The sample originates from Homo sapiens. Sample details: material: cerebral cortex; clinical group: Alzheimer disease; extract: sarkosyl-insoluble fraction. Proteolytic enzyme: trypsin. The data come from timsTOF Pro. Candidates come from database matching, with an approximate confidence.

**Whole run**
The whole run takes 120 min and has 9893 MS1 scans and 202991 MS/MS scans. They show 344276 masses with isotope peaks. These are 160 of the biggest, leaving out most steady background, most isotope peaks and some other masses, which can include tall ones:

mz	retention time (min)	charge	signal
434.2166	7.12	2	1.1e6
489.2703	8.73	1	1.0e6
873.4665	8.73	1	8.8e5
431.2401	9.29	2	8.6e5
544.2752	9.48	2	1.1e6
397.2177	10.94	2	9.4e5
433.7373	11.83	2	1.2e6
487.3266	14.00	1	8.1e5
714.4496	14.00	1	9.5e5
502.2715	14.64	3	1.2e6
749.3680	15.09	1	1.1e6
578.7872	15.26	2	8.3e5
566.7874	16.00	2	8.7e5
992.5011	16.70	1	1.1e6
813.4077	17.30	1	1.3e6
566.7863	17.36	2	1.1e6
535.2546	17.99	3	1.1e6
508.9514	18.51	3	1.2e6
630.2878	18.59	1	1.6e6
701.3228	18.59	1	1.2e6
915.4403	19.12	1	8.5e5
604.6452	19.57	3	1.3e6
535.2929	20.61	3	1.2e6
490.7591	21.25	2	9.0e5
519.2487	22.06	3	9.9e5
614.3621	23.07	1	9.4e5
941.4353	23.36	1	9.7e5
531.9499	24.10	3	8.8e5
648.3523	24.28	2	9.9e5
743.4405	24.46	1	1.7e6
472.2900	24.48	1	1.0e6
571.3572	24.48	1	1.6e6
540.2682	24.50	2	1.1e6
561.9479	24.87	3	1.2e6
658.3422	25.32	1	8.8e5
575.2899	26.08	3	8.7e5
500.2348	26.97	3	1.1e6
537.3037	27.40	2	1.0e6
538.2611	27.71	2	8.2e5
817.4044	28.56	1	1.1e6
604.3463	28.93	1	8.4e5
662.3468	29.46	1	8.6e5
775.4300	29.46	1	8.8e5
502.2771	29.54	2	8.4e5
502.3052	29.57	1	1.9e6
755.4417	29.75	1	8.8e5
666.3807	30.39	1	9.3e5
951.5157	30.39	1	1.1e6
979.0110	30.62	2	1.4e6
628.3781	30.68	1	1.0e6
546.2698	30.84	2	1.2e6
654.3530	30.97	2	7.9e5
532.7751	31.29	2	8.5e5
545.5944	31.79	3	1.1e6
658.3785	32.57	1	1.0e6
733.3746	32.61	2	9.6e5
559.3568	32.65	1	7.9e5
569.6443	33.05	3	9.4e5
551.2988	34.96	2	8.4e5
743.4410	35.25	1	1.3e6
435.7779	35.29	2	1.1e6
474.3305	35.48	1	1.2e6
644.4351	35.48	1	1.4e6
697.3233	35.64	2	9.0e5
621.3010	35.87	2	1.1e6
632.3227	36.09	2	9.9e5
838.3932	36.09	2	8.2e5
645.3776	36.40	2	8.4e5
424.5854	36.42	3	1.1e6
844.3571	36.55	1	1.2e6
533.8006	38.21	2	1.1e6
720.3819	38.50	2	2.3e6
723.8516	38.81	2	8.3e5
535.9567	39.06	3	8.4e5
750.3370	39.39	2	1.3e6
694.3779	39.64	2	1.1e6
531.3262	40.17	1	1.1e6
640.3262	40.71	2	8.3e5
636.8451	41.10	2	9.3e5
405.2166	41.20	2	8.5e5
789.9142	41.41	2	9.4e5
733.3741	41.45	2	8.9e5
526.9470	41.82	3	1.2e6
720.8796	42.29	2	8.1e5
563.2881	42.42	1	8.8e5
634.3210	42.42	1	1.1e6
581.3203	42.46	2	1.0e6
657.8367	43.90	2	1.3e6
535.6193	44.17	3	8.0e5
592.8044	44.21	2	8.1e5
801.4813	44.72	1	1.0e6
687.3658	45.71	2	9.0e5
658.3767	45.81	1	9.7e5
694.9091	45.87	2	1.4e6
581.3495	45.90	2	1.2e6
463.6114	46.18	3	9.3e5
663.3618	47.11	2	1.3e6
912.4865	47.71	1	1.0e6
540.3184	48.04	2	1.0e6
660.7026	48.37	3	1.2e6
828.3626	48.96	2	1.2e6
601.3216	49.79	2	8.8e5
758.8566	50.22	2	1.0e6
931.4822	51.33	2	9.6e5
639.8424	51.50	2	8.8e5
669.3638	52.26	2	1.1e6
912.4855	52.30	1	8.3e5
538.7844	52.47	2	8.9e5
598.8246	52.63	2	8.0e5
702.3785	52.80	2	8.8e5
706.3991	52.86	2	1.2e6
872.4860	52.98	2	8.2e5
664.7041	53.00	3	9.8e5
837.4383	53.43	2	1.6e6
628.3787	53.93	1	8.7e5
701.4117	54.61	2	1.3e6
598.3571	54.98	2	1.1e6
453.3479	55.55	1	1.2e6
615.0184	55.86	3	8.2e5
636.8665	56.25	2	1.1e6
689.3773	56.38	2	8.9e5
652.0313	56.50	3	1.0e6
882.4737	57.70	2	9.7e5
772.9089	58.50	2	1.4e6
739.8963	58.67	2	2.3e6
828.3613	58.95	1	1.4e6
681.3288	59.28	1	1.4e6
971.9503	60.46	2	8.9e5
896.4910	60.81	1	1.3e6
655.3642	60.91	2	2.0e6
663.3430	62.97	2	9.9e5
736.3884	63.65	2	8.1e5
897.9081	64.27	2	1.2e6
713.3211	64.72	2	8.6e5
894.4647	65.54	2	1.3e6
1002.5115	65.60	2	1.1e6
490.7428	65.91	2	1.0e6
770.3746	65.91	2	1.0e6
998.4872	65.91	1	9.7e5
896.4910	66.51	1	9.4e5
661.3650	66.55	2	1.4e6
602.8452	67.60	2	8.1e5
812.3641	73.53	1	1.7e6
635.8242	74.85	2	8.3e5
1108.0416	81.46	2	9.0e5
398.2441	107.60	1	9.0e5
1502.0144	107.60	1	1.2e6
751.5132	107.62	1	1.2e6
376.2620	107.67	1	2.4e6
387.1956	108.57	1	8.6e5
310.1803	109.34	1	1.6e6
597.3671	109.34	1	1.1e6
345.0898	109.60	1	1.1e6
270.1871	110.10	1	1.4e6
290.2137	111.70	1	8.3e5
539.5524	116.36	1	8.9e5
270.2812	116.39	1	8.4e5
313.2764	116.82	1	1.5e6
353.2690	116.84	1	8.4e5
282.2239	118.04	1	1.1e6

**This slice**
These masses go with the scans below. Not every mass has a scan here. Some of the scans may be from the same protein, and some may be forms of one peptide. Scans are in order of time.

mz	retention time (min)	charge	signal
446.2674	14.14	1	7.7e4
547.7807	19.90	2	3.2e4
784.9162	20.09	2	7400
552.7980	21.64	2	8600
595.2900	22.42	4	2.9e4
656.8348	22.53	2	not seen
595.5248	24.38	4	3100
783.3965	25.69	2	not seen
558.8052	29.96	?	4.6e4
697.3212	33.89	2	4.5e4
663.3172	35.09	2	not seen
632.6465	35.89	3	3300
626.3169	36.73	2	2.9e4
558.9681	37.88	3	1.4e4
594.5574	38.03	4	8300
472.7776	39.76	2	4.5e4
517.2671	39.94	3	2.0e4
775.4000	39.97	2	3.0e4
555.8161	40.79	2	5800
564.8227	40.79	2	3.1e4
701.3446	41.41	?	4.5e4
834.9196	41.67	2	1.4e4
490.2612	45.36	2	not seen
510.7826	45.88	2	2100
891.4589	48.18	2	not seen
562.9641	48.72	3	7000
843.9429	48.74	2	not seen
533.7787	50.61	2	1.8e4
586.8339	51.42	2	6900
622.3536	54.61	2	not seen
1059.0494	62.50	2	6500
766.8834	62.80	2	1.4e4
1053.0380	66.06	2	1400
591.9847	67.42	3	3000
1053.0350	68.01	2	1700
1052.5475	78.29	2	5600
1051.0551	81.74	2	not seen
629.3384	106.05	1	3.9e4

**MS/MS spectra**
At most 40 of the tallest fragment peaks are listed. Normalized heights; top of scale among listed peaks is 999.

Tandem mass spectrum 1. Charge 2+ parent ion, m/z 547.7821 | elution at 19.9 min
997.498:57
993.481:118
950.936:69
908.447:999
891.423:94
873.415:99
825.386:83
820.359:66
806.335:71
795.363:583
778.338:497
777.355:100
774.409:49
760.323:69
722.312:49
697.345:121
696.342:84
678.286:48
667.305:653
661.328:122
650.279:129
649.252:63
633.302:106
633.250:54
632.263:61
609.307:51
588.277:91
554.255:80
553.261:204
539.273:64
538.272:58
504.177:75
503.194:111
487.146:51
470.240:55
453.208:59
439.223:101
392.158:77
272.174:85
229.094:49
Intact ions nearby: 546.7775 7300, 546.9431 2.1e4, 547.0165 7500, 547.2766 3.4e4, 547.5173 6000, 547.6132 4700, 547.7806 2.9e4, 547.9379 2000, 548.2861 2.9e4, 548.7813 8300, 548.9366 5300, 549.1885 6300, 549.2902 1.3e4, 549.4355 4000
Best candidate: SVLQNNYEK [almost certain, 99%]
Protein: Early endosome antigen 1 (EEA1, Q15075)
Fragment assignments: 908.447 y7; 667.305 y5; 795.363 y6; 778.338 y6-NH3; 553.261 y4; 650.279 y5-NH3; 439.223 y3; 777.355 y6-H2O; 891.423 y7-NH3; 392.158 internal-NNY; 229.094 internal-NN

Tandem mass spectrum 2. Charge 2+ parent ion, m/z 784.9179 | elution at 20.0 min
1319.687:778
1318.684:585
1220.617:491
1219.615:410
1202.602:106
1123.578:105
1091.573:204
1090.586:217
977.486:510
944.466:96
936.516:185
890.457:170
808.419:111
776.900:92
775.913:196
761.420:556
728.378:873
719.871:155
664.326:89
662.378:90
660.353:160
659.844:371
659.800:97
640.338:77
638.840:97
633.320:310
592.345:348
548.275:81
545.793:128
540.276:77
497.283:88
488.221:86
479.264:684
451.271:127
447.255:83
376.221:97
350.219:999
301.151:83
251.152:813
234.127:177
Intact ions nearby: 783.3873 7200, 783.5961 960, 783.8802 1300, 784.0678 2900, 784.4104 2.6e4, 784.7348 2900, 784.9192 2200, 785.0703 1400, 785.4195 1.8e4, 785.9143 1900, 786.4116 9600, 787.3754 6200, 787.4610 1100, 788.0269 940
Best candidate: IHVELSEKGEATQK [almost certain, 99%]
Protein: Early endosome antigen 1 (EEA1, Q15075)
Fragment assignments: 350.219 b3; 728.378 y13++; 251.152 b2; 1319.687 y12 13C; 479.264 b4; 1318.684 y12; 761.420 y7; 977.486 y9; 1220.617 y11 13C; 1219.615 y11; 659.844 y12++; 592.345 b5; 633.320 y6; 1090.586 y10; 775.913 precursor-H2O++; 936.516 b8; 890.457 y8; 719.871 y13-NH3++; 545.793 y10++; 808.419 b7; 1202.602 y11-NH3; 376.221 y3; 638.840 b12-H2O++; 301.151 internal-ATQ; 447.255 y4

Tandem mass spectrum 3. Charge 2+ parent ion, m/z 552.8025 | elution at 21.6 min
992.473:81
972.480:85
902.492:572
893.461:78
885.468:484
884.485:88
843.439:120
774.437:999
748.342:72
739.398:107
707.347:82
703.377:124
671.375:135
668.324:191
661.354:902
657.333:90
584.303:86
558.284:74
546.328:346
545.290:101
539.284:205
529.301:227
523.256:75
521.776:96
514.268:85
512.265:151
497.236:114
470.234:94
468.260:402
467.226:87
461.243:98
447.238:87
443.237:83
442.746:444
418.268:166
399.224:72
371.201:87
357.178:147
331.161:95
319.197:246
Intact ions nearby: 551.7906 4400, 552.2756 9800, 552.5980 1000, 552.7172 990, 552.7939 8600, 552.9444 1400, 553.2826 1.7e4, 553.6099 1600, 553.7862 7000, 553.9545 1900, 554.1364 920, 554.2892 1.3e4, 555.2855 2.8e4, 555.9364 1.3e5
Best candidate: TTQLDQVTAK [almost certain, 99%]
Protein: Early endosome antigen 1 (EEA1, Q15075)
Fragment assignments: 774.437 y7; 661.354 y6; 902.492 y8; 885.468 y8-NH3; 442.746 y8-H2O++; 546.328 y5; 319.197 y3; 529.301 y5-NH3; 418.268 y4; 357.178 internal-QLD; 331.161 b3; 884.485 y8-H2O; 443.237 y8-NH3++

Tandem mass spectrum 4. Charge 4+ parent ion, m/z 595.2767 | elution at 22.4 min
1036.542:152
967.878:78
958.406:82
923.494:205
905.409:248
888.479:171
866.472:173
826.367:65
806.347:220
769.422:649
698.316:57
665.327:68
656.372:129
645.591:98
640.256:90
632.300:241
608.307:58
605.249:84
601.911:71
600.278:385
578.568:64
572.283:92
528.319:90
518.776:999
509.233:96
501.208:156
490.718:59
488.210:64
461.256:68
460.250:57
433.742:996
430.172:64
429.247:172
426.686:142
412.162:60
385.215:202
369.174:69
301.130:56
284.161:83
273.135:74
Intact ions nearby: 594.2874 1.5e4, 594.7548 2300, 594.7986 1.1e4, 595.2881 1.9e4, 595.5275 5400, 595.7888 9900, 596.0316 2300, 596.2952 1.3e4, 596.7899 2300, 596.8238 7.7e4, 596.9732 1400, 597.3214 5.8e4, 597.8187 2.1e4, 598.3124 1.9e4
Best candidate: HYEAVHDAGNDSGHGGESNLALK [almost certain, 99%]
Protein: Early endosome antigen 1 (EEA1, Q15075)
Fragment assignments: 600.278 b5; 888.479 y9; 501.208 b4; 426.686 b7++; 645.591 b19+++; 572.283 a5; 640.256 b12-NH3++; 605.249 b11++; 967.878 b19++; 273.135 a2; 369.174 b6++; 578.568 b17+++; 430.172 b3; 412.162 b3-H2O; 490.718 b9++; 301.130 b2

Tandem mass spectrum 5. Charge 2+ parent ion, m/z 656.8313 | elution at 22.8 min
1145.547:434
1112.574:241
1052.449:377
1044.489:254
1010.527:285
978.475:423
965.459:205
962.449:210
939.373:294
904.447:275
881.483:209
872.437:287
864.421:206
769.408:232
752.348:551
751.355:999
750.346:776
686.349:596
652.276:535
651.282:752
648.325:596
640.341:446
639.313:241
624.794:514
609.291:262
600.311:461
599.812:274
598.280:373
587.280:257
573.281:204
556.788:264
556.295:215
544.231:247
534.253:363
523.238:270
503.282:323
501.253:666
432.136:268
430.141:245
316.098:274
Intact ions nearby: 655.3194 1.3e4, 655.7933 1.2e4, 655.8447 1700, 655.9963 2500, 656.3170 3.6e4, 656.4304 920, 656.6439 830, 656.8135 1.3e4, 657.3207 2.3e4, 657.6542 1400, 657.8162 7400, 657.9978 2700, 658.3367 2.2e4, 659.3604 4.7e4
Best candidate: NSTELQHQLDK [highly likely, 90%]
Protein: Early endosome antigen 1 (EEA1, Q15075)
Fragment assignments: 640.341 y5; 503.282 y4; 1010.527 y8; 599.812 y10++; 556.295 y9++; 881.483 y7

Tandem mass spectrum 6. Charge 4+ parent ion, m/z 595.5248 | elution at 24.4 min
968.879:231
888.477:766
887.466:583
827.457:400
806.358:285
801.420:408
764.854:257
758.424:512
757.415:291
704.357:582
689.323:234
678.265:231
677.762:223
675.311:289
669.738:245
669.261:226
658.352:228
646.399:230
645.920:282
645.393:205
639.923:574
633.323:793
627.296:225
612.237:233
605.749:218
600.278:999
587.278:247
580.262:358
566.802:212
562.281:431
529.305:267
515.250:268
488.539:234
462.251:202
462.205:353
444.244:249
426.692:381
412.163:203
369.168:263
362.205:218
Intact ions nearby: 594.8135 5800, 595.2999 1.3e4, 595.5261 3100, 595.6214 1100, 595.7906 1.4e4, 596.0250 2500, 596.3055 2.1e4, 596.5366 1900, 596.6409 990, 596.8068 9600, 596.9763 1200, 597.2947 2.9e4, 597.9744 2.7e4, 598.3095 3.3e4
Against scan 4, the neutral mass is about 0.99 Da heavier. Shared peaks include that scan's b5, b6++, b7++ and y9. Shifted by that mass, divided by the ion's charge: that scan's b11++ to 605.749, b19+++ to 645.920.
Best candidate: HYEAVHDAGN[+0.9840]DSGHGGESNLALK [more likely than not, 70%]; HYEAVHDAGNDSGHGGESNLALK as its M+1 isotope [less likely, 15%]
Protein: Early endosome antigen 1 (EEA1, Q15075)
Fragment assignments for the first candidate: 600.278 b5; 888.477 y9; 426.692 b7++; 462.205 b8++; 757.415 y7-NH3; 645.920 b19+++; 369.168 b6++; 678.265 b13++ 13C; 669.261 b13-NH3++; 677.762 b13++; 605.749 b11++; 645.393 y6; 412.163 b3-H2O

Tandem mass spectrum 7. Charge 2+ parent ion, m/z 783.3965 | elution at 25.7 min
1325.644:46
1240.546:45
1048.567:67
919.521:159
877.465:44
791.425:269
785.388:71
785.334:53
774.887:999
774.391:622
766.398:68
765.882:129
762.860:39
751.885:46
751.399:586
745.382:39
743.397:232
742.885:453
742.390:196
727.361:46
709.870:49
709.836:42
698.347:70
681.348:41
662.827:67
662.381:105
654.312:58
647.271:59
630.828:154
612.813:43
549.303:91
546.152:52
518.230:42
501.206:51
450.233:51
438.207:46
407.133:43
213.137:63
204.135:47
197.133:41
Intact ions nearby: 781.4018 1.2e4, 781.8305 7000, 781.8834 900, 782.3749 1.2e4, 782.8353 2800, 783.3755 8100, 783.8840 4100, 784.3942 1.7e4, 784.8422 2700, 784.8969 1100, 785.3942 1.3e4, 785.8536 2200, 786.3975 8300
Best candidate: QLEM[+15.9949]EKEIVSSTR [almost certain, 99%]
Protein: Early endosome antigen 1 (EEA1, Q15075)
Fragment assignments: 774.887 precursor-NH3++; 774.391 precursor-H2O++; 751.399 precursor-CH4SO++; 791.425 y7; 919.521 y8; 630.828 y11-CH4SO++; 662.381 y6; 549.303 y5; 1048.567 y9; 662.827 y11++; 647.271 b5; 654.312 y11-NH3++; 501.206 b4-NH3; 450.233 y4; 518.230 b4

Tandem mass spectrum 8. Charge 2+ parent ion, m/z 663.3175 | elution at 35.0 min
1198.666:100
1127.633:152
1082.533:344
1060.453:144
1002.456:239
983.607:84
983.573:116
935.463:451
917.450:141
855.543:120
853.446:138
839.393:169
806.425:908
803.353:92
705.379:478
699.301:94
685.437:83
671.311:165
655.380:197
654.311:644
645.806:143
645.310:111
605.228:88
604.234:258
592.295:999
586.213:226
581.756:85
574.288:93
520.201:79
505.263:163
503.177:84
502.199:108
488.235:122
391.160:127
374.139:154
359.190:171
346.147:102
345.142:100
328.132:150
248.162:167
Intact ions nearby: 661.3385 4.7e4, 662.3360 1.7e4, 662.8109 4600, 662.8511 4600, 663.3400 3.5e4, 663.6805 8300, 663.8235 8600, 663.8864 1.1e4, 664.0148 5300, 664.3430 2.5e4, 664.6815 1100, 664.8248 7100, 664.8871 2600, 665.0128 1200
Best candidate: QDFETLSQETK [almost certain, 99%]
Protein: Early endosome antigen 1 (EEA1, Q15075)
Fragment assignments: 592.295 y5; 806.425 y7; 654.311 precursor-H2O++; 705.379 y6; 935.463 y8; 1082.533 y9; 604.234 b5-NH3; 359.190 y3-H2O; 248.162 y2; 505.263 y4; 374.139 b3-NH3; 1060.453 b9-H2O; 917.450 y8-H2O; 391.160 b3; 488.235 y4-NH3; 502.199 b4-H2O; 345.142 internal-SQE; 574.288 y5-H2O; 803.353 b7-H2O; 503.177 b4-NH3; 520.201 b4

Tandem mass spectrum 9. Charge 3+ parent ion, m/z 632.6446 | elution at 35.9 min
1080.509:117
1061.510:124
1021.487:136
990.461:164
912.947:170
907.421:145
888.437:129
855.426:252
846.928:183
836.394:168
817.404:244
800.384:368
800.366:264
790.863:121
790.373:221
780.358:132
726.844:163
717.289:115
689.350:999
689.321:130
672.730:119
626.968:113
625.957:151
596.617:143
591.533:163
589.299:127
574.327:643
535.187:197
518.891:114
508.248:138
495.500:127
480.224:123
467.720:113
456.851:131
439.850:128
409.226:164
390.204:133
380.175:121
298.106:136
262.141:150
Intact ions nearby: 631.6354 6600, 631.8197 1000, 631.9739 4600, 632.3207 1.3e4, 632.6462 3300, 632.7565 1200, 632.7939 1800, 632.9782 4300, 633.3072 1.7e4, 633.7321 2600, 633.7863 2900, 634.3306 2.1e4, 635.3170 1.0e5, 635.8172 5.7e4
Best candidate: ADLQNHLDTAQN[+0.9840]ALQDK [highly likely, 95%]
Protein: Early endosome antigen 1 (EEA1, Q15075)
Fragment assignments: 689.350 y6; 574.327 y5; 800.384 y7-NH3; 855.426 y15++; 817.404 y7; 790.373 y14-NH3++; 846.928 y15-NH3++; 912.947 y16++; 990.461 b9-H2O; 262.141 y2; 907.421 b8; 390.204 y3; 888.437 y8; 1061.510 b10-H2O; 480.224 internal-NHLD; 626.968 precursor-NH3+++

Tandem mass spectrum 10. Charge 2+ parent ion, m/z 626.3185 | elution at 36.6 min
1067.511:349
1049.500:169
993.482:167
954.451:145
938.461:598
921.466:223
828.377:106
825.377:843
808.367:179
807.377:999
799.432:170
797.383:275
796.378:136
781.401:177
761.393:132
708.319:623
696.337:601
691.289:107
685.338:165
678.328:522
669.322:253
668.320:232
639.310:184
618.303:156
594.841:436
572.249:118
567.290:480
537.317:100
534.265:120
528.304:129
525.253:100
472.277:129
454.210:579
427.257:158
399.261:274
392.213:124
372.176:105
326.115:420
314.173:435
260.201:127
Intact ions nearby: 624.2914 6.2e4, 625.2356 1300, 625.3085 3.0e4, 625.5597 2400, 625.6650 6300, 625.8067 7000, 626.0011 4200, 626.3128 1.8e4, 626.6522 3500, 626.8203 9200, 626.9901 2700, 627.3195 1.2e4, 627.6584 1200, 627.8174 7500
Best candidate: LAEIEEIKC[+47.9847]R [highly likely, 85%]
Protein: Early endosome antigen 1 (EEA1, Q15075)
Fragment assignments: 807.377 y6-H2O; 825.377 y6; 696.337 y5; 938.461 y7; 454.210 y3; 678.328 y5-H2O; 567.290 y4; 314.173 b3; 326.115 y2; 1067.511 y8; 399.261 a4; 808.367 y6-NH3; 1049.500 y8-H2O; 685.338 b6; 427.257 b4; 534.265 y8++; 372.176 internal-EIE; 525.253 y8-H2O++

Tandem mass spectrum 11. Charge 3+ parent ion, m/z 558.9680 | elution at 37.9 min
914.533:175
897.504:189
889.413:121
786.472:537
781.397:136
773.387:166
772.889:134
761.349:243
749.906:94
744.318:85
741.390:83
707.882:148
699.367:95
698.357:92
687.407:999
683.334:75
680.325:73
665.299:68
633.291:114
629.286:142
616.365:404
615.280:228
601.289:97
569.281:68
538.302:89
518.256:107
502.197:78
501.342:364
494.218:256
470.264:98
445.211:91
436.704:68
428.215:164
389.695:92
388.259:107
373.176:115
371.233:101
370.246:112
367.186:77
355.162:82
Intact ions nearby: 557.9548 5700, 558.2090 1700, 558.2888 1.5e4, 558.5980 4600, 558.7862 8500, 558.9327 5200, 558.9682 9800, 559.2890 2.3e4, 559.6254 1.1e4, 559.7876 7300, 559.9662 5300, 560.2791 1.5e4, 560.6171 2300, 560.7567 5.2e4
Best candidate: LM[+15.9949]DKEQQVADLQLK [almost certain, 99%]
Protein: Early endosome antigen 1 (EEA1, Q15075)
Fragment assignments: 687.407 y6; 786.472 y7; 616.365 y5; 501.342 y4; 761.349 b6; 615.280 b5-H2O; 897.504 y8-NH3; 914.533 y8; 773.387 y13-NH3++ 13C; 428.215 internal-ADLQ; 707.882 y12++; 781.397 y13++; 772.889 y13-NH3++; 889.413 b7; 633.291 b5; 370.246 y3-H2O; 388.259 y3; 371.233 y3-NH3; 470.264 internal-DLQL; 699.367 y12-NH3++; 445.211 b7++; 744.318 b6-NH3

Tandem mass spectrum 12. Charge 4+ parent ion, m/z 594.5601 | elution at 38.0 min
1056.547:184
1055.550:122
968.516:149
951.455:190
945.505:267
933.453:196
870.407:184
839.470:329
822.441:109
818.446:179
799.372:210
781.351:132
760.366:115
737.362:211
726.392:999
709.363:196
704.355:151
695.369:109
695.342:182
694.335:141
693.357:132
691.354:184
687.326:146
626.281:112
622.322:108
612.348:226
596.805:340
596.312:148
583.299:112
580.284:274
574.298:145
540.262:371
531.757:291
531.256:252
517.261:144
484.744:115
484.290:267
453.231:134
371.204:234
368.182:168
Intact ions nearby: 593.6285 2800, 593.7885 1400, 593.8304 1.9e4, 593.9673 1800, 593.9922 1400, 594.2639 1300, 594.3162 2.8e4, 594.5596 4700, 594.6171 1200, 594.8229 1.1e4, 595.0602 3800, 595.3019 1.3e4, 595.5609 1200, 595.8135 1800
Best candidate: EEKEQHGLQLQSEINQLHSK [almost certain, 99%]
Protein: Early endosome antigen 1 (EEA1, Q15075)
Fragment assignments: 726.392 y6; 540.262 b9++; 596.805 b10++; 839.470 y7; 531.757 b9-H2O++ 13C; 484.290 y4; 531.256 b9-H2O++; 371.204 y3; 612.348 y5; 709.363 y6-NH3; 933.453 b8-H2O; 951.455 b8; 695.342 b12-H2O++; 704.355 b12++; 968.516 y8; 781.351 b6; 1055.550 y9; 760.366 b13-NH3++; 626.281 b5-H2O; 583.299 y10-H2O++; 822.441 y7-NH3

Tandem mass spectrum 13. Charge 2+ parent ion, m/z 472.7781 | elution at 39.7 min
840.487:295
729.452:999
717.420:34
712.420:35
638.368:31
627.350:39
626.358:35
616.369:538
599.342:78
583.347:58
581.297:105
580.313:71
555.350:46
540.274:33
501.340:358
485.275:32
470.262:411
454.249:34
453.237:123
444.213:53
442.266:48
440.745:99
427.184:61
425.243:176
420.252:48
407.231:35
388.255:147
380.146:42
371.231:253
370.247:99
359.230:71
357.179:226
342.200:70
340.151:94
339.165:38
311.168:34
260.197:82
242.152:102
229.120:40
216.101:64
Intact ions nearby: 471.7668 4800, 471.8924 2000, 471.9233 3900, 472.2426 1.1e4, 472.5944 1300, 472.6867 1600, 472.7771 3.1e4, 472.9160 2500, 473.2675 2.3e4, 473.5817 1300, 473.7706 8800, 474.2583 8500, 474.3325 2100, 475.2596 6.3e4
Best candidate: SQLDIQIK [almost certain, 99%]
Protein: Early endosome antigen 1 (EEA1, Q15075)
Fragment assignments: 729.452 y6; 616.369 y5; 470.262 internal-QLDI; 501.340 y4; 840.487 y7-NH3; 371.231 y3-NH3; 357.179 internal-QLD; 388.255 y3; 242.152 internal-QL; 370.247 y3-H2O; 260.197 y2; 599.342 y5-NH3; 342.200 internal-LDI; 216.101 b2; 427.184 b4-NH3; 444.213 b4; 420.252 y7-H2O++; 229.120 internal-LD; 712.420 y6-NH3; 311.168 b3-H2O; 540.274 b5-NH3

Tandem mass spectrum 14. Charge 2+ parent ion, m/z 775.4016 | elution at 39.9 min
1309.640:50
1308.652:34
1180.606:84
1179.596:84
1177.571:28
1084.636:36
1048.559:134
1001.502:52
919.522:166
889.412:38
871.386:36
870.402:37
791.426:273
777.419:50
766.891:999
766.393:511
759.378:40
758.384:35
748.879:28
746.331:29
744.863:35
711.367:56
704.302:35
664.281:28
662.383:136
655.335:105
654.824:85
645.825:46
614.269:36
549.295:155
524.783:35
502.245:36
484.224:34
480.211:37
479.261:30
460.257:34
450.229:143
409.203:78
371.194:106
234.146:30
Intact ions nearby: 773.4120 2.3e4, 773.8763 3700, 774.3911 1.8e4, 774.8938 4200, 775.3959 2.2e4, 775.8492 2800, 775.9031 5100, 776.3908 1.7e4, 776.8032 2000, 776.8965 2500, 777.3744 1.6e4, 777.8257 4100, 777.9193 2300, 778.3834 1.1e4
Against scan 7, the neutral mass is about 15.99 Da lighter. Shared peaks include that scan's y4, y5, y6, y7, y8 and y9. Moved by the same mass, divided by the ion's charge: that scan's y11++ to 654.824.
Best candidate: QLEMEKEIVSSTR [almost certain, 99%]
Protein: Early endosome antigen 1 (EEA1, Q15075)
Fragment assignments: 766.891 precursor-NH3++; 766.393 precursor-H2O++; 791.426 y7; 919.522 y8; 549.295 y5; 450.229 y4; 662.383 y6; 1048.559 y9; 371.194 b3; 654.824 y11++; 1180.606 y10 13C; 1179.596 y10; 711.367 y12++; 1001.502 b8; 645.825 y11-H2O++; 759.378 b6; 870.402 b7-H2O; 871.386 b7-NH3; 524.783 y9++; 460.257 y8++; 484.224 b4-H2O; 1308.652 y11

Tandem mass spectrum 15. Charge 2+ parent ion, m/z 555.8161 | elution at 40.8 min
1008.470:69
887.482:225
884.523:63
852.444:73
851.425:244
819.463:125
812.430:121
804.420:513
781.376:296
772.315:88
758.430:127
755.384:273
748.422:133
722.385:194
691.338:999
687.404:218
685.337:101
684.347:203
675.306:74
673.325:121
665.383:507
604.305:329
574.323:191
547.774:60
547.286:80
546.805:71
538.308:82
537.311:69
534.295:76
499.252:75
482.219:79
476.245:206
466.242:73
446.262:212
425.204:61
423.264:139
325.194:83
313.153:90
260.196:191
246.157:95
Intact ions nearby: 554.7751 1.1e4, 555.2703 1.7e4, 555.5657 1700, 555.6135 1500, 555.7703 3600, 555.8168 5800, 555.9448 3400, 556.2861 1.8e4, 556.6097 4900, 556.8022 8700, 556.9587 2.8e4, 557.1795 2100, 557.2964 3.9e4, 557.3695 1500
Best candidate: QIE[-18.0106]ALQGELK [about even, 50%]
Protein: Early endosome antigen 1 (EEA1, Q15075), if the peptide is right
Fragment assignments: 851.425 b8; 687.404 y6; 446.262 y4; 722.385 b7; 260.196 y2; 574.323 y5; 758.430 y7; 852.444 y8-NH3; 546.805 precursor-H2O++; 537.311 b5

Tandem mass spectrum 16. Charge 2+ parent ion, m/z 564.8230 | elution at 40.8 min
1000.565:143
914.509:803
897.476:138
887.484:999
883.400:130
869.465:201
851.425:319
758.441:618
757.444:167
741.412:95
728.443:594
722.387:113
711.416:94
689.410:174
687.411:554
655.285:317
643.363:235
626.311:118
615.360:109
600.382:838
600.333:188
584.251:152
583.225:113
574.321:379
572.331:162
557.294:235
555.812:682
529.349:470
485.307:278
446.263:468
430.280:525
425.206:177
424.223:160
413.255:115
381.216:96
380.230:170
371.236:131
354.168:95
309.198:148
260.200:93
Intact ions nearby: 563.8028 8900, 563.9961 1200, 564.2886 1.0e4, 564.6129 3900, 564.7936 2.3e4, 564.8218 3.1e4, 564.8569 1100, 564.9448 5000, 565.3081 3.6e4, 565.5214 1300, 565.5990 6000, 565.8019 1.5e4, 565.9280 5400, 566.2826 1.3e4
Best candidate: QIEALQGELK [almost certain, 99%]
Protein: Early endosome antigen 1 (EEA1, Q15075)
Fragment assignments: 887.484 y8; 555.812 precursor-H2O++; 758.441 y7; 687.411 y6; 446.263 y4; 574.321 y5; 851.425 b8-H2O; 557.294 y5-NH3; 869.465 y8-H2O; 425.206 b4-NH3; 424.223 b4-H2O; 1000.565 y9; 722.387 b7-H2O; 741.412 y7-NH3; 354.168 b3-NH3; 260.200 y2

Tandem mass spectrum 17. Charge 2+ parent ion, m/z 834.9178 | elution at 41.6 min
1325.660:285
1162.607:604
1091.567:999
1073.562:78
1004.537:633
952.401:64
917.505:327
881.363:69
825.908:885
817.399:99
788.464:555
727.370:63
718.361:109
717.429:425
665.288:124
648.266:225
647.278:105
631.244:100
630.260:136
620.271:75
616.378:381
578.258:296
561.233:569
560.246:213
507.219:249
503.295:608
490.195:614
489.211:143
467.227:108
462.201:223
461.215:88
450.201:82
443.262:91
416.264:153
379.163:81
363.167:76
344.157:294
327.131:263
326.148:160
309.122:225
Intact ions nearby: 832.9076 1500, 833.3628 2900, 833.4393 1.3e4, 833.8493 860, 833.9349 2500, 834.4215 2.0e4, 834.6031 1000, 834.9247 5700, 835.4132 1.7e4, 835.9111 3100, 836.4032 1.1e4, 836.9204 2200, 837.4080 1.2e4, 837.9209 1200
Best candidate: QSQYASSEATISQLR [almost certain, 99%]
Protein: Early endosome antigen 1 (EEA1, Q15075)
Fragment assignments: 1091.567 y10; 825.908 precursor-H2O++; 1004.537 y9; 490.195 b4-NH3; 503.295 y4; 1162.607 y11; 561.233 b5-NH3; 788.464 y7; 717.429 y6; 616.378 y5; 917.505 y8; 578.258 b5; 344.157 b3; 1325.660 y12; 327.131 b3-NH3; 507.219 b4; 648.266 b6-NH3; 560.246 b5-H2O; 326.148 b3-H2O; 416.264 y3; 489.211 b4-H2O; 665.288 b6; 718.361 y13-H2O++; 647.278 b6-H2O; 450.201 internal-SQYA; 379.163 internal-SQY; 1073.562 y10-H2O; 363.167 internal-QYA; 881.363 b8; 952.401 b9; 727.370 y13++

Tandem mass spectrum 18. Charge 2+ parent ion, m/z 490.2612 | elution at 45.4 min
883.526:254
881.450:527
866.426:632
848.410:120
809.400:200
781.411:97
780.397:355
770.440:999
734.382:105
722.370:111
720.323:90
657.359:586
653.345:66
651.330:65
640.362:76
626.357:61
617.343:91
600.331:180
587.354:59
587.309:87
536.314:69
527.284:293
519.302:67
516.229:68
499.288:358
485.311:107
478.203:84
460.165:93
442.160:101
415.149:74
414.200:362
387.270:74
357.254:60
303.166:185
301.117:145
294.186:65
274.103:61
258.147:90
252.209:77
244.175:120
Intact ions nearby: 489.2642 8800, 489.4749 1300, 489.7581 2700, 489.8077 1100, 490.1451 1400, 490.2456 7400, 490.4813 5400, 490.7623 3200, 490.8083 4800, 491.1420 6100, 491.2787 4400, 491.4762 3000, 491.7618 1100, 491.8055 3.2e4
Best candidate: LGSADELFK [almost certain, 99%]
Protein: Early endosome antigen 1 (EEA1, Q15075)
Fragment assignments: 866.426 y8; 809.400 y7; 848.410 y8-H2O; 722.370 y6; 258.147 b3; 536.314 y4; 294.186 y2; 651.330 y5

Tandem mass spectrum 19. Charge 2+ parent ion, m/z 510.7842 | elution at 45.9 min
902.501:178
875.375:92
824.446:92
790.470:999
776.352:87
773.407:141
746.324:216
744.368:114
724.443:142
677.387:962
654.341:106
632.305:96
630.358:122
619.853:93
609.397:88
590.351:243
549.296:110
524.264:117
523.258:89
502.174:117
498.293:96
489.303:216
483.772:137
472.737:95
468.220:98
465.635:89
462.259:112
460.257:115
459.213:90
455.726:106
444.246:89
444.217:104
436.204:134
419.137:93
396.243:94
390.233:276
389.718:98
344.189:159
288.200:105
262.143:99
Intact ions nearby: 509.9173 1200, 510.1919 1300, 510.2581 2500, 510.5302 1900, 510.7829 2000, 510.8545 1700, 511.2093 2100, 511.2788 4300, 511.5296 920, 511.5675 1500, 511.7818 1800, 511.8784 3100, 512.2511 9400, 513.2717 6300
Best candidate: TELSTVKDK [almost certain, 99%]
Protein: Early endosome antigen 1 (EEA1, Q15075)
Fragment assignments: 790.470 y7; 677.387 y6; 390.233 y3; 590.351 y5; 489.303 y4; 460.257 y8++; 262.143 y2; 444.246 internal-TVKD

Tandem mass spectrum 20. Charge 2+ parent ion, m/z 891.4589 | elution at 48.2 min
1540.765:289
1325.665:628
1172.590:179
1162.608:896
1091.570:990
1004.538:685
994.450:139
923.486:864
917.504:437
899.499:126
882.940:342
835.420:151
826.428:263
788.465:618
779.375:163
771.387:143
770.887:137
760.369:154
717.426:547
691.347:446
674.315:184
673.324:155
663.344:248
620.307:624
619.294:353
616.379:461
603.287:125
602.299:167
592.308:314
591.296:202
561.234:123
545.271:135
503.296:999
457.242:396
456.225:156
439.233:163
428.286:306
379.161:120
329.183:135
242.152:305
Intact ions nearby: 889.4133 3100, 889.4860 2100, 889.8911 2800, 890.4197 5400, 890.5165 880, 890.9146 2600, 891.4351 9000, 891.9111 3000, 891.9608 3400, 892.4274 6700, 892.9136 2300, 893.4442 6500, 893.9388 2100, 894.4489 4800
Against scan 17, this peptide measures about 113.08 Da heavier. The peaks in common include scan 17's y5, y6, y7, y8, y9, y10, y11 and y12. Moved by the same mass: that scan's b3 to 457.242 (b4 here), b4 to 620.307 (b5 here), b5 to 691.347 (b6 here), b8 to 994.450 (b9 here).
Best candidate: LQSQYASSEATISQLR [almost certain, 99%]
Protein: Early endosome antigen 1 (EEA1, Q15075)
Fragment assignments: 503.296 y4; 1091.570 y10; 1162.608 y11; 1004.538 y9; 1325.665 y12; 620.307 b5; 788.465 y7; 717.426 y6; 616.379 y5; 691.347 b6; 917.504 y8; 457.242 b4; 882.940 precursor-NH3++; 592.308 a5; 242.152 b2; 1540.765 y14; 663.344 y12++; 674.315 b6-NH3; 602.299 b5-H2O; 439.233 b4-H2O; 673.324 b6-H2O; 760.369 b7-H2O; 771.387 y14++ 13C; 994.450 b9; 770.887 y14++; 329.183 b3; 899.499 y8-H2O; 603.287 b5-NH3; 379.161 internal-SQY

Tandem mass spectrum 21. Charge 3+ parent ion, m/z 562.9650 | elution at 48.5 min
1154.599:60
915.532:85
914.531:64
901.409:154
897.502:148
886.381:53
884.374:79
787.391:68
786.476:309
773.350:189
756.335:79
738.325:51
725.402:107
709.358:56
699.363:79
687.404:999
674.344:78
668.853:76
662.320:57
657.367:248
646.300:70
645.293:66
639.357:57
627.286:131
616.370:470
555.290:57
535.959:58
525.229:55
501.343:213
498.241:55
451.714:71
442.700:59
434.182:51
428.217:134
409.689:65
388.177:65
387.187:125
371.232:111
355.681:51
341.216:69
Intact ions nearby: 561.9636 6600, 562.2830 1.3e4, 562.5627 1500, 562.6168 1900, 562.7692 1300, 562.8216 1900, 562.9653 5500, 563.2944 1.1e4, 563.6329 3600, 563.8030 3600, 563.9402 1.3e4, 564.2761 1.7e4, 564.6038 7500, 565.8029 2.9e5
Best candidate: [+27.9949]-LMDKEQQVADLQLK [less likely, 35%]
Protein: Early endosome antigen 1 (EEA1, Q15075), if the peptide is right
Fragment assignments: 687.404 y6; 616.370 y5; 786.476 y7; 501.343 y4; 773.350 b6; 901.409 b7; 897.502 y8-NH3; 428.217 internal-ADLQ; 627.286 b5-H2O; 371.232 y3-NH3; 699.363 y12-NH3++; 645.293 b5; 914.531 y8; 1154.599 y10-NH3; 442.700 b7-NH3++; 498.241 b4-H2O

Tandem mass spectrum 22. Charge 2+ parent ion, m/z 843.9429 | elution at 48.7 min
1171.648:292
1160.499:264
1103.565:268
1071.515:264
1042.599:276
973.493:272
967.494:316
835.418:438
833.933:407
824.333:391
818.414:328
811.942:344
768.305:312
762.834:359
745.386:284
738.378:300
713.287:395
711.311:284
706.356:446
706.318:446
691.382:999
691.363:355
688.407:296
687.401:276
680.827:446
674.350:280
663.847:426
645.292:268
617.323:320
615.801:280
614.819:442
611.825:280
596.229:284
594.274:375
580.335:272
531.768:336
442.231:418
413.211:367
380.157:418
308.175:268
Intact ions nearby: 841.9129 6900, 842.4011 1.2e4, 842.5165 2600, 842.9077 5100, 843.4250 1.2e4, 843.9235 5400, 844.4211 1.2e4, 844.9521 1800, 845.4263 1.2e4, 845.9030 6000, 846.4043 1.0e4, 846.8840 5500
Best candidate: LMDK[+27.9949]EQQVADLQLK [less likely, 20%]; [+27.9949]-LMDKEQQVADLQLK [less likely, 15%]
Protein: Early endosome antigen 1 (EEA1, Q15075), if the peptide is right
Fragment assignments for the first candidate: 835.418 precursor-NH3++; 1171.648 y10; 687.401 y6; 1042.599 y9; 645.292 b5; 1071.515 b9

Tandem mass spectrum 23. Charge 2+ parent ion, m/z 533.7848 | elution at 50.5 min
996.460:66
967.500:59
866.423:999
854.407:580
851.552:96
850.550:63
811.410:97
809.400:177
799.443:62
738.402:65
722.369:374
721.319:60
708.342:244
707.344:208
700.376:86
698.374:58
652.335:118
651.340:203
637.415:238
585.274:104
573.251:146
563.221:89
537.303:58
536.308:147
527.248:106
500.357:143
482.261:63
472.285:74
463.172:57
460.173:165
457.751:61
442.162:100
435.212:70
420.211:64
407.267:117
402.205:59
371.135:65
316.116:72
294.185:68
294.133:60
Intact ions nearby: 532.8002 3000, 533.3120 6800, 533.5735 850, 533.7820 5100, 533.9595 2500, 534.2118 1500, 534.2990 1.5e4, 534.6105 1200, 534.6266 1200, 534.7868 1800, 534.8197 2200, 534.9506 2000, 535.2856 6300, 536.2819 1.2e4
Compared with scan 18, this peptide measures about 87.05 Da heavier. The peaks in common include that scan's y2, y4, y5, y6, y7 and y8.
Best candidate: SLGSADELFK [highly likely, 90%]
Protein: Early endosome antigen 1 (EEA1, Q15075)
Fragment assignments: 866.423 y8; 722.369 y6; 651.340 y5; 809.400 y7; 536.308 y4; 407.267 y3; 316.116 internal-ADE; 294.185 y2

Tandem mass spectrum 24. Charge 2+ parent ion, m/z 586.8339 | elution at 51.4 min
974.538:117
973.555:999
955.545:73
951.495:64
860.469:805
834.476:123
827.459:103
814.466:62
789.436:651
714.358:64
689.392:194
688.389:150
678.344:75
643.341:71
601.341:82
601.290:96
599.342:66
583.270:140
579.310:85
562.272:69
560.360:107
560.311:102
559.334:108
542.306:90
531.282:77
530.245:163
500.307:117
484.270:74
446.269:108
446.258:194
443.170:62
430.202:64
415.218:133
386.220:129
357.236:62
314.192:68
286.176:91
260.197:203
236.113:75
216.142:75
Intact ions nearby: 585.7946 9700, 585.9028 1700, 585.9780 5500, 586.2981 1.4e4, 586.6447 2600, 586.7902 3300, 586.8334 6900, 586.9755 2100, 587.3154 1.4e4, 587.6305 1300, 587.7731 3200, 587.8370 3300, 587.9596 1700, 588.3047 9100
Best candidate: AQLATEIADIK [almost certain, 99%]
Protein: Early endosome antigen 1 (EEA1, Q15075)
Fragment assignments: 973.555 y9; 860.469 y8; 789.436 y7; 260.197 y2; 446.258 y4; 688.389 y6; 415.218 internal-LATE; 386.220 y7-H2O++; 286.176 internal-LAT; 542.306 y10-H2O++; 955.545 y9-H2O

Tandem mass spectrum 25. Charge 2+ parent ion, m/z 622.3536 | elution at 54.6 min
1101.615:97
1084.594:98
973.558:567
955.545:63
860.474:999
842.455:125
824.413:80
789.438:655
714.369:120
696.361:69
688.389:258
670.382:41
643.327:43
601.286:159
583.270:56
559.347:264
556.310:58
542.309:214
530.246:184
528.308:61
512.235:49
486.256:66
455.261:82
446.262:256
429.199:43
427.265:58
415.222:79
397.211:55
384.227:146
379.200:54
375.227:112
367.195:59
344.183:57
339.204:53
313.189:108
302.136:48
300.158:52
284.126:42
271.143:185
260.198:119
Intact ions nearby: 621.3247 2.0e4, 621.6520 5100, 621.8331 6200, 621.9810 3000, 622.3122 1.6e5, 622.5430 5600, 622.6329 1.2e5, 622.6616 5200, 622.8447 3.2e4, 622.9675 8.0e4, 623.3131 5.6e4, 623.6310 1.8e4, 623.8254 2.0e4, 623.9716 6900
Relative to scan 24, this peptide measures about 71.04 Da heavier. The peaks in common include that scan's y2, y4, y6, y7, y8 and y9.
Best candidate: AAQLATEIADIK [almost certain, 99%]
Protein: Early endosome antigen 1 (EEA1, Q15075)
Fragment assignments: 860.474 y8; 789.438 y7; 973.558 y9; 559.347 y5; 688.389 y6; 446.262 y4; 271.143 b3; 384.227 b4; 842.455 y8-H2O; 260.198 y2; 375.227 y3; 313.189 internal-AQL; 1084.594 y10-NH3; 1101.615 y10; 455.261 b5; 415.222 internal-LATE; 955.545 y9-H2O; 367.195 b4-NH3; 556.310 b6; 427.265 a5; 344.183 internal-TEI; 300.158 internal-IAD; 302.136 internal-ATE; 429.199 internal-EIAD; 284.126 internal-ATE-H2O; 670.382 y6-H2O

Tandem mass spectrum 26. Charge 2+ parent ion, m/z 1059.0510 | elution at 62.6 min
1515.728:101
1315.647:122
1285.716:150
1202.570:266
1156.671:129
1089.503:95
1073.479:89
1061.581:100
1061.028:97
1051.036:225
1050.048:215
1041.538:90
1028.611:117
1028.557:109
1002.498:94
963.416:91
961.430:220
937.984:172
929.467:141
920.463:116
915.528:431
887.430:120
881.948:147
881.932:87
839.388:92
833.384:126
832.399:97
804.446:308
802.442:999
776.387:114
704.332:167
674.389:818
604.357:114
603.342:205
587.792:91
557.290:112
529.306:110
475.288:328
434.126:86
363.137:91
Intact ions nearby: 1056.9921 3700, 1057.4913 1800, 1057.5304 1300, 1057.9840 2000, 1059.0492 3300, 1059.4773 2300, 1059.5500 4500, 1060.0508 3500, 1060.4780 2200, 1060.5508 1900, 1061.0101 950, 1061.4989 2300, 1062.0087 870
Best candidate: LELNSM[+15.9949]QEQLIQAQNTLK [almost certain, 99%]
Protein: Early endosome antigen 1 (EEA1, Q15075)
Fragment assignments: 802.442 y7; 674.389 y6; 915.528 y8; 475.288 y4; 1202.570 b10; 961.430 b8; 1050.048 precursor-H2O++; 603.342 y5; 937.984 y16++; 704.332 b6; 1285.716 y11; 929.467 y16-NH3++; 1156.671 y10; 1315.647 b11; 1028.611 y9; 557.290 b5; 832.399 b7; 1089.503 b9; 1002.498 y17++

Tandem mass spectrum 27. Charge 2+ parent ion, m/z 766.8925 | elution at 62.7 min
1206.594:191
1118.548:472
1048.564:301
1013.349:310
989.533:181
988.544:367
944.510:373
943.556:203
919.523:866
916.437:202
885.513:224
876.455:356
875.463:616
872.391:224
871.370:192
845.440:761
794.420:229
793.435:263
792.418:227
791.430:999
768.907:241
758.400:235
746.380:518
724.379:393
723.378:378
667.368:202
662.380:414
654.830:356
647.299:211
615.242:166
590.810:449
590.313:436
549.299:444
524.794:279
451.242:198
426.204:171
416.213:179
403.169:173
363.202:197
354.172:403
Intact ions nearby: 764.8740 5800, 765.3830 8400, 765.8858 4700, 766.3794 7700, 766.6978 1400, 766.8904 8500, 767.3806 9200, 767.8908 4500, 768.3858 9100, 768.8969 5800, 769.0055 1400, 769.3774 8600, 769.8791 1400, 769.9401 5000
Relative to scan 14, this peptide measures about 17.02 Da lighter. Recurring here: that scan's y5, y6, y7, y8, y9, y9++ and y11++. Moved by the same mass: scan 14's b3 to 354.172.
Best candidate: [-17.0265]-QLEMEKEIVSSTR [almost certain, 99%]
Protein: Early endosome antigen 1 (EEA1, Q15075)
Fragment assignments: 791.430 y7; 919.523 y8; 590.810 y10++ 13C; 549.299 y5; 590.313 y10++; 662.380 y6; 354.172 b3; 654.830 y11++; 1048.564 y9; 524.794 y9++; 363.202 y3; 871.370 b7

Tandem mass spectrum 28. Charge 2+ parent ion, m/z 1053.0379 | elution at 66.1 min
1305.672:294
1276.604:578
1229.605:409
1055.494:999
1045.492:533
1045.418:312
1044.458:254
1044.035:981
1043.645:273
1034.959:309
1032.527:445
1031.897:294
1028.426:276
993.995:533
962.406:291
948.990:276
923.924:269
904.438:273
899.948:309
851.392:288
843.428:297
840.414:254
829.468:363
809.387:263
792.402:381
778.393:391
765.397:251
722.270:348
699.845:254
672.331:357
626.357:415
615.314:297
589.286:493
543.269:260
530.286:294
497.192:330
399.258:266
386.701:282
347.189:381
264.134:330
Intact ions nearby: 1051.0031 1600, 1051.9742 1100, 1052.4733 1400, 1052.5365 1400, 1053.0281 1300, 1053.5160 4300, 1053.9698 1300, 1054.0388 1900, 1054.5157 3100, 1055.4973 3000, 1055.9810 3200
Best candidate: no peptide assigned

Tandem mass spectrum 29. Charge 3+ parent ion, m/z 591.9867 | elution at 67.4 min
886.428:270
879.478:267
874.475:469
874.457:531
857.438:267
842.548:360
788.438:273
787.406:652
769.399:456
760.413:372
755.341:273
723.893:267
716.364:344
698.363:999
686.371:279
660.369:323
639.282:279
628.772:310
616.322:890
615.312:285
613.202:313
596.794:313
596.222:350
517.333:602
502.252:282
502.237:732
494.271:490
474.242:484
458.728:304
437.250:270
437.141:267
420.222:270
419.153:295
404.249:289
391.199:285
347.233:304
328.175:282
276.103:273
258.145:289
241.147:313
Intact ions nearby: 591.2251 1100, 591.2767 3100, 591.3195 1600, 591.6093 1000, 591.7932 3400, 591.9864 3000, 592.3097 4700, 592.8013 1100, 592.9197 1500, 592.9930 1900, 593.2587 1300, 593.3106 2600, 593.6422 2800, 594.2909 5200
Best candidate: [+27.9949]-LTMQITALNENLGTVK [more likely than not, 80%]
Protein: Early endosome antigen 1 (EEA1, Q15075), if the peptide is right
Fragment assignments: 698.363 b6-H2O; 502.237 b4; 787.406 b7; 517.333 y5; 874.457 y8; 494.271 y9++; 769.399 b7-H2O; 760.413 y7; 716.364 b6; 347.233 y3; 258.145 internal-GTV; 404.249 y4; 615.312 b5; 857.438 y8-NH3

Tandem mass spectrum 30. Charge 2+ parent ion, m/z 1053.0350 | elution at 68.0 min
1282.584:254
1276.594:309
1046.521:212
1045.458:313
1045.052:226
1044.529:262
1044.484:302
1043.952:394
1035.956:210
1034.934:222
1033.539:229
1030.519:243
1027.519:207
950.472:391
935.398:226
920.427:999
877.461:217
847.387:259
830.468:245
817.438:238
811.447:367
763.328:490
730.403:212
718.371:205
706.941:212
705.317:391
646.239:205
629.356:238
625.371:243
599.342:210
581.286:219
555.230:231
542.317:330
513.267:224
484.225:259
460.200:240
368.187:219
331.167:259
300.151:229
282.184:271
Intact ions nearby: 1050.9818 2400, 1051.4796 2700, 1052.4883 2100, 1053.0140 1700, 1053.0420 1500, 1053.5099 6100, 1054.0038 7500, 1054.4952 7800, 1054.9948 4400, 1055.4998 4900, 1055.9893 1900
Best candidate: not identified

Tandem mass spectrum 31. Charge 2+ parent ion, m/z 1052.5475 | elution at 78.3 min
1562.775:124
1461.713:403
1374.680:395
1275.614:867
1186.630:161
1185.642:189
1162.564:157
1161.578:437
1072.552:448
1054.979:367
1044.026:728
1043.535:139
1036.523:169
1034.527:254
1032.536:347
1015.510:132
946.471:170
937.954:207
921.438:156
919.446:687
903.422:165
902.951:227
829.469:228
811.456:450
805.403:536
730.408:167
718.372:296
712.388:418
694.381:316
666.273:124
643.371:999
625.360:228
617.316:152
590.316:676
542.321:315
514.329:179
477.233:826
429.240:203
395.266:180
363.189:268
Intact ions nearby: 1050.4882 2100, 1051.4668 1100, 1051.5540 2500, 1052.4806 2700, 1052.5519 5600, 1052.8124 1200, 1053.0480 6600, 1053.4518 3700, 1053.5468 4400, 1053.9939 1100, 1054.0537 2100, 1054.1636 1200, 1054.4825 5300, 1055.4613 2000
Best candidate: VLSLETSVNELNSQLNESK [almost certain, 99%]
Protein: Early endosome antigen 1 (EEA1, Q15075)
Fragment assignments: 643.371 b6; 1275.614 y11; 477.233 y4; 1044.026 precursor-NH3++; 919.446 y8; 590.316 y5; 805.403 y7; 811.456 b8-H2O; 1072.552 b10; 1161.578 y10; 712.388 b7-H2O; 1461.713 y13; 1374.680 y12; 1032.536 y9; 542.321 b5; 718.372 y6; 363.189 y3; 625.360 b6-H2O; 829.469 b8; 902.951 y16++; 937.954 y17-NH3++; 1185.642 b11; 395.266 b4-H2O; 514.329 a5; 946.471 y17++; 730.408 b7; 1043.535 precursor-H2O++; 1015.510 y9-NH3; 1562.775 y14

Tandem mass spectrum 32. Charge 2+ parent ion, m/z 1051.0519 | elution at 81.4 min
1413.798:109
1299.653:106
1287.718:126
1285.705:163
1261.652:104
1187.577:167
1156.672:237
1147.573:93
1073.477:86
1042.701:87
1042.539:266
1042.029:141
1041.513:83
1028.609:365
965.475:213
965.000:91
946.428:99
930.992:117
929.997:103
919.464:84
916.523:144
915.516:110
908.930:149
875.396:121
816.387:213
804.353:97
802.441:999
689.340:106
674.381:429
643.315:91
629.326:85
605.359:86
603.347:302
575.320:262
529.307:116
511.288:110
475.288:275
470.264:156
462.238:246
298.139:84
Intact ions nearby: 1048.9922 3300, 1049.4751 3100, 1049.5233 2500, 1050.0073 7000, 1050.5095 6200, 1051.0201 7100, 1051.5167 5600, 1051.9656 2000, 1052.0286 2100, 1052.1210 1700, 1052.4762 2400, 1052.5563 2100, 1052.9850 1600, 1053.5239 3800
Relative to scan 26, the neutral mass is about 16.00 Da lighter. Recurring here: scan 26's y4, y5, y6, y7, y8, y9, y10 and y11. Moved by the same mass, divided by the ion's charge: that scan's b7 to 816.387, b11 to 1299.653, y16++ to 929.997.
Best candidate: LELNSMQEQLIQAQNTLK [almost certain, 99%]
Protein: Early endosome antigen 1 (EEA1, Q15075)
Fragment assignments: 802.441 y7; 674.381 y6; 1028.609 y9; 603.347 y5; 475.288 y4; 1042.539 precursor-NH3++; 1156.672 y10; 816.387 b7; 1285.705 y11; 470.264 b4; 1042.029 precursor-H2O++; 915.516 y8; 1299.653 b11; 929.997 y16++; 1073.477 b9

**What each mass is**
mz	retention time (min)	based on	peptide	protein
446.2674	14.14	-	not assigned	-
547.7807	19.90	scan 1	SVLQNNYEK	EEA1
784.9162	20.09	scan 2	IHVELSEKGEATQK	EEA1
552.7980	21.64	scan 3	TTQLDQVTAK	EEA1
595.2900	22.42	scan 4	HYEAVHDAGNDSGHGGESNLALK	EEA1
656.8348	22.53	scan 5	NSTELQHQLDK	EEA1
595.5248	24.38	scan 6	HYEAVHDAGN[+0.9840]DSGHGGESNLALK (uncertain)	EEA1
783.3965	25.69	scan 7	QLEM[+15.9949]EKEIVSSTR	EEA1
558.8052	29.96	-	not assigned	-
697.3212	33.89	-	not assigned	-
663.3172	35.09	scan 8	QDFETLSQETK	EEA1
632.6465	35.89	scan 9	ADLQNHLDTAQN[+0.9840]ALQDK	EEA1
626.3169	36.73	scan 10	LAEIEEIKC[+47.9847]R	EEA1
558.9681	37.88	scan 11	LM[+15.9949]DKEQQVADLQLK	EEA1
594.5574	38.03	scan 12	EEKEQHGLQLQSEINQLHSK	EEA1
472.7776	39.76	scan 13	SQLDIQIK	EEA1
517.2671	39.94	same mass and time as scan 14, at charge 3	QLEMEKEIVSSTR	EEA1
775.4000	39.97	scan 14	QLEMEKEIVSSTR	EEA1
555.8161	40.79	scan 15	QIE[-18.0106]ALQGELK (only a guess)	EEA1, if the peptide is right
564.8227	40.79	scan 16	QIEALQGELK	EEA1
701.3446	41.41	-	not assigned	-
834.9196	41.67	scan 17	QSQYASSEATISQLR	EEA1
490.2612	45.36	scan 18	LGSADELFK	EEA1
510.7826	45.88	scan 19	TELSTVKDK	EEA1
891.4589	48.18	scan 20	LQSQYASSEATISQLR	EEA1
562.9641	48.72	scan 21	[+27.9949]-LMDKEQQVADLQLK (only a guess)	EEA1, if the peptide is right
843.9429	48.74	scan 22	LMDK[+27.9949]EQQVADLQLK (only a guess)	EEA1, if the peptide is right
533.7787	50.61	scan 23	SLGSADELFK	EEA1
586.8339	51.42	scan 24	AQLATEIADIK	EEA1
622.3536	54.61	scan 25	AAQLATEIADIK	EEA1
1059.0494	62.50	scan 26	LELNSM[+15.9949]QEQLIQAQNTLK	EEA1
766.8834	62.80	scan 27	[-17.0265]-QLEMEKEIVSSTR	EEA1
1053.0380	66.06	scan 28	not assigned	-
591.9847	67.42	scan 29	[+27.9949]-LTMQITALNENLGTVK (uncertain)	EEA1, if the peptide is right
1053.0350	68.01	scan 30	not assigned	-
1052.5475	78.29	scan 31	VLSLETSVNELNSQLNESK	EEA1
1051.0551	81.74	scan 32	LELNSMQEQLIQAQNTLK	EEA1
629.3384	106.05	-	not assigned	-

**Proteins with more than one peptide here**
- Scans 1, 2, 3, 4, 5, 6, 7, 8, 9, 10, 11, 12, 13, 14, 16, 17, 18, 19, 20, 23, 24, 25, 26, 27, 31 and 32: 22 peptides of Early endosome antigen 1 (EEA1, Q15075). These scans cover residues 49-81, 165-176, 258-273, 363-376, 403-422, 448-461, 475-485, 616-634, 638-645, 663-679, 687-696, 773-785, 814-824, 853-861, 931-948, 974-983, 1015-1023 and 1126-1135 of its 1411 residues. Scans 15, 21, 22 and 29 may belong here too.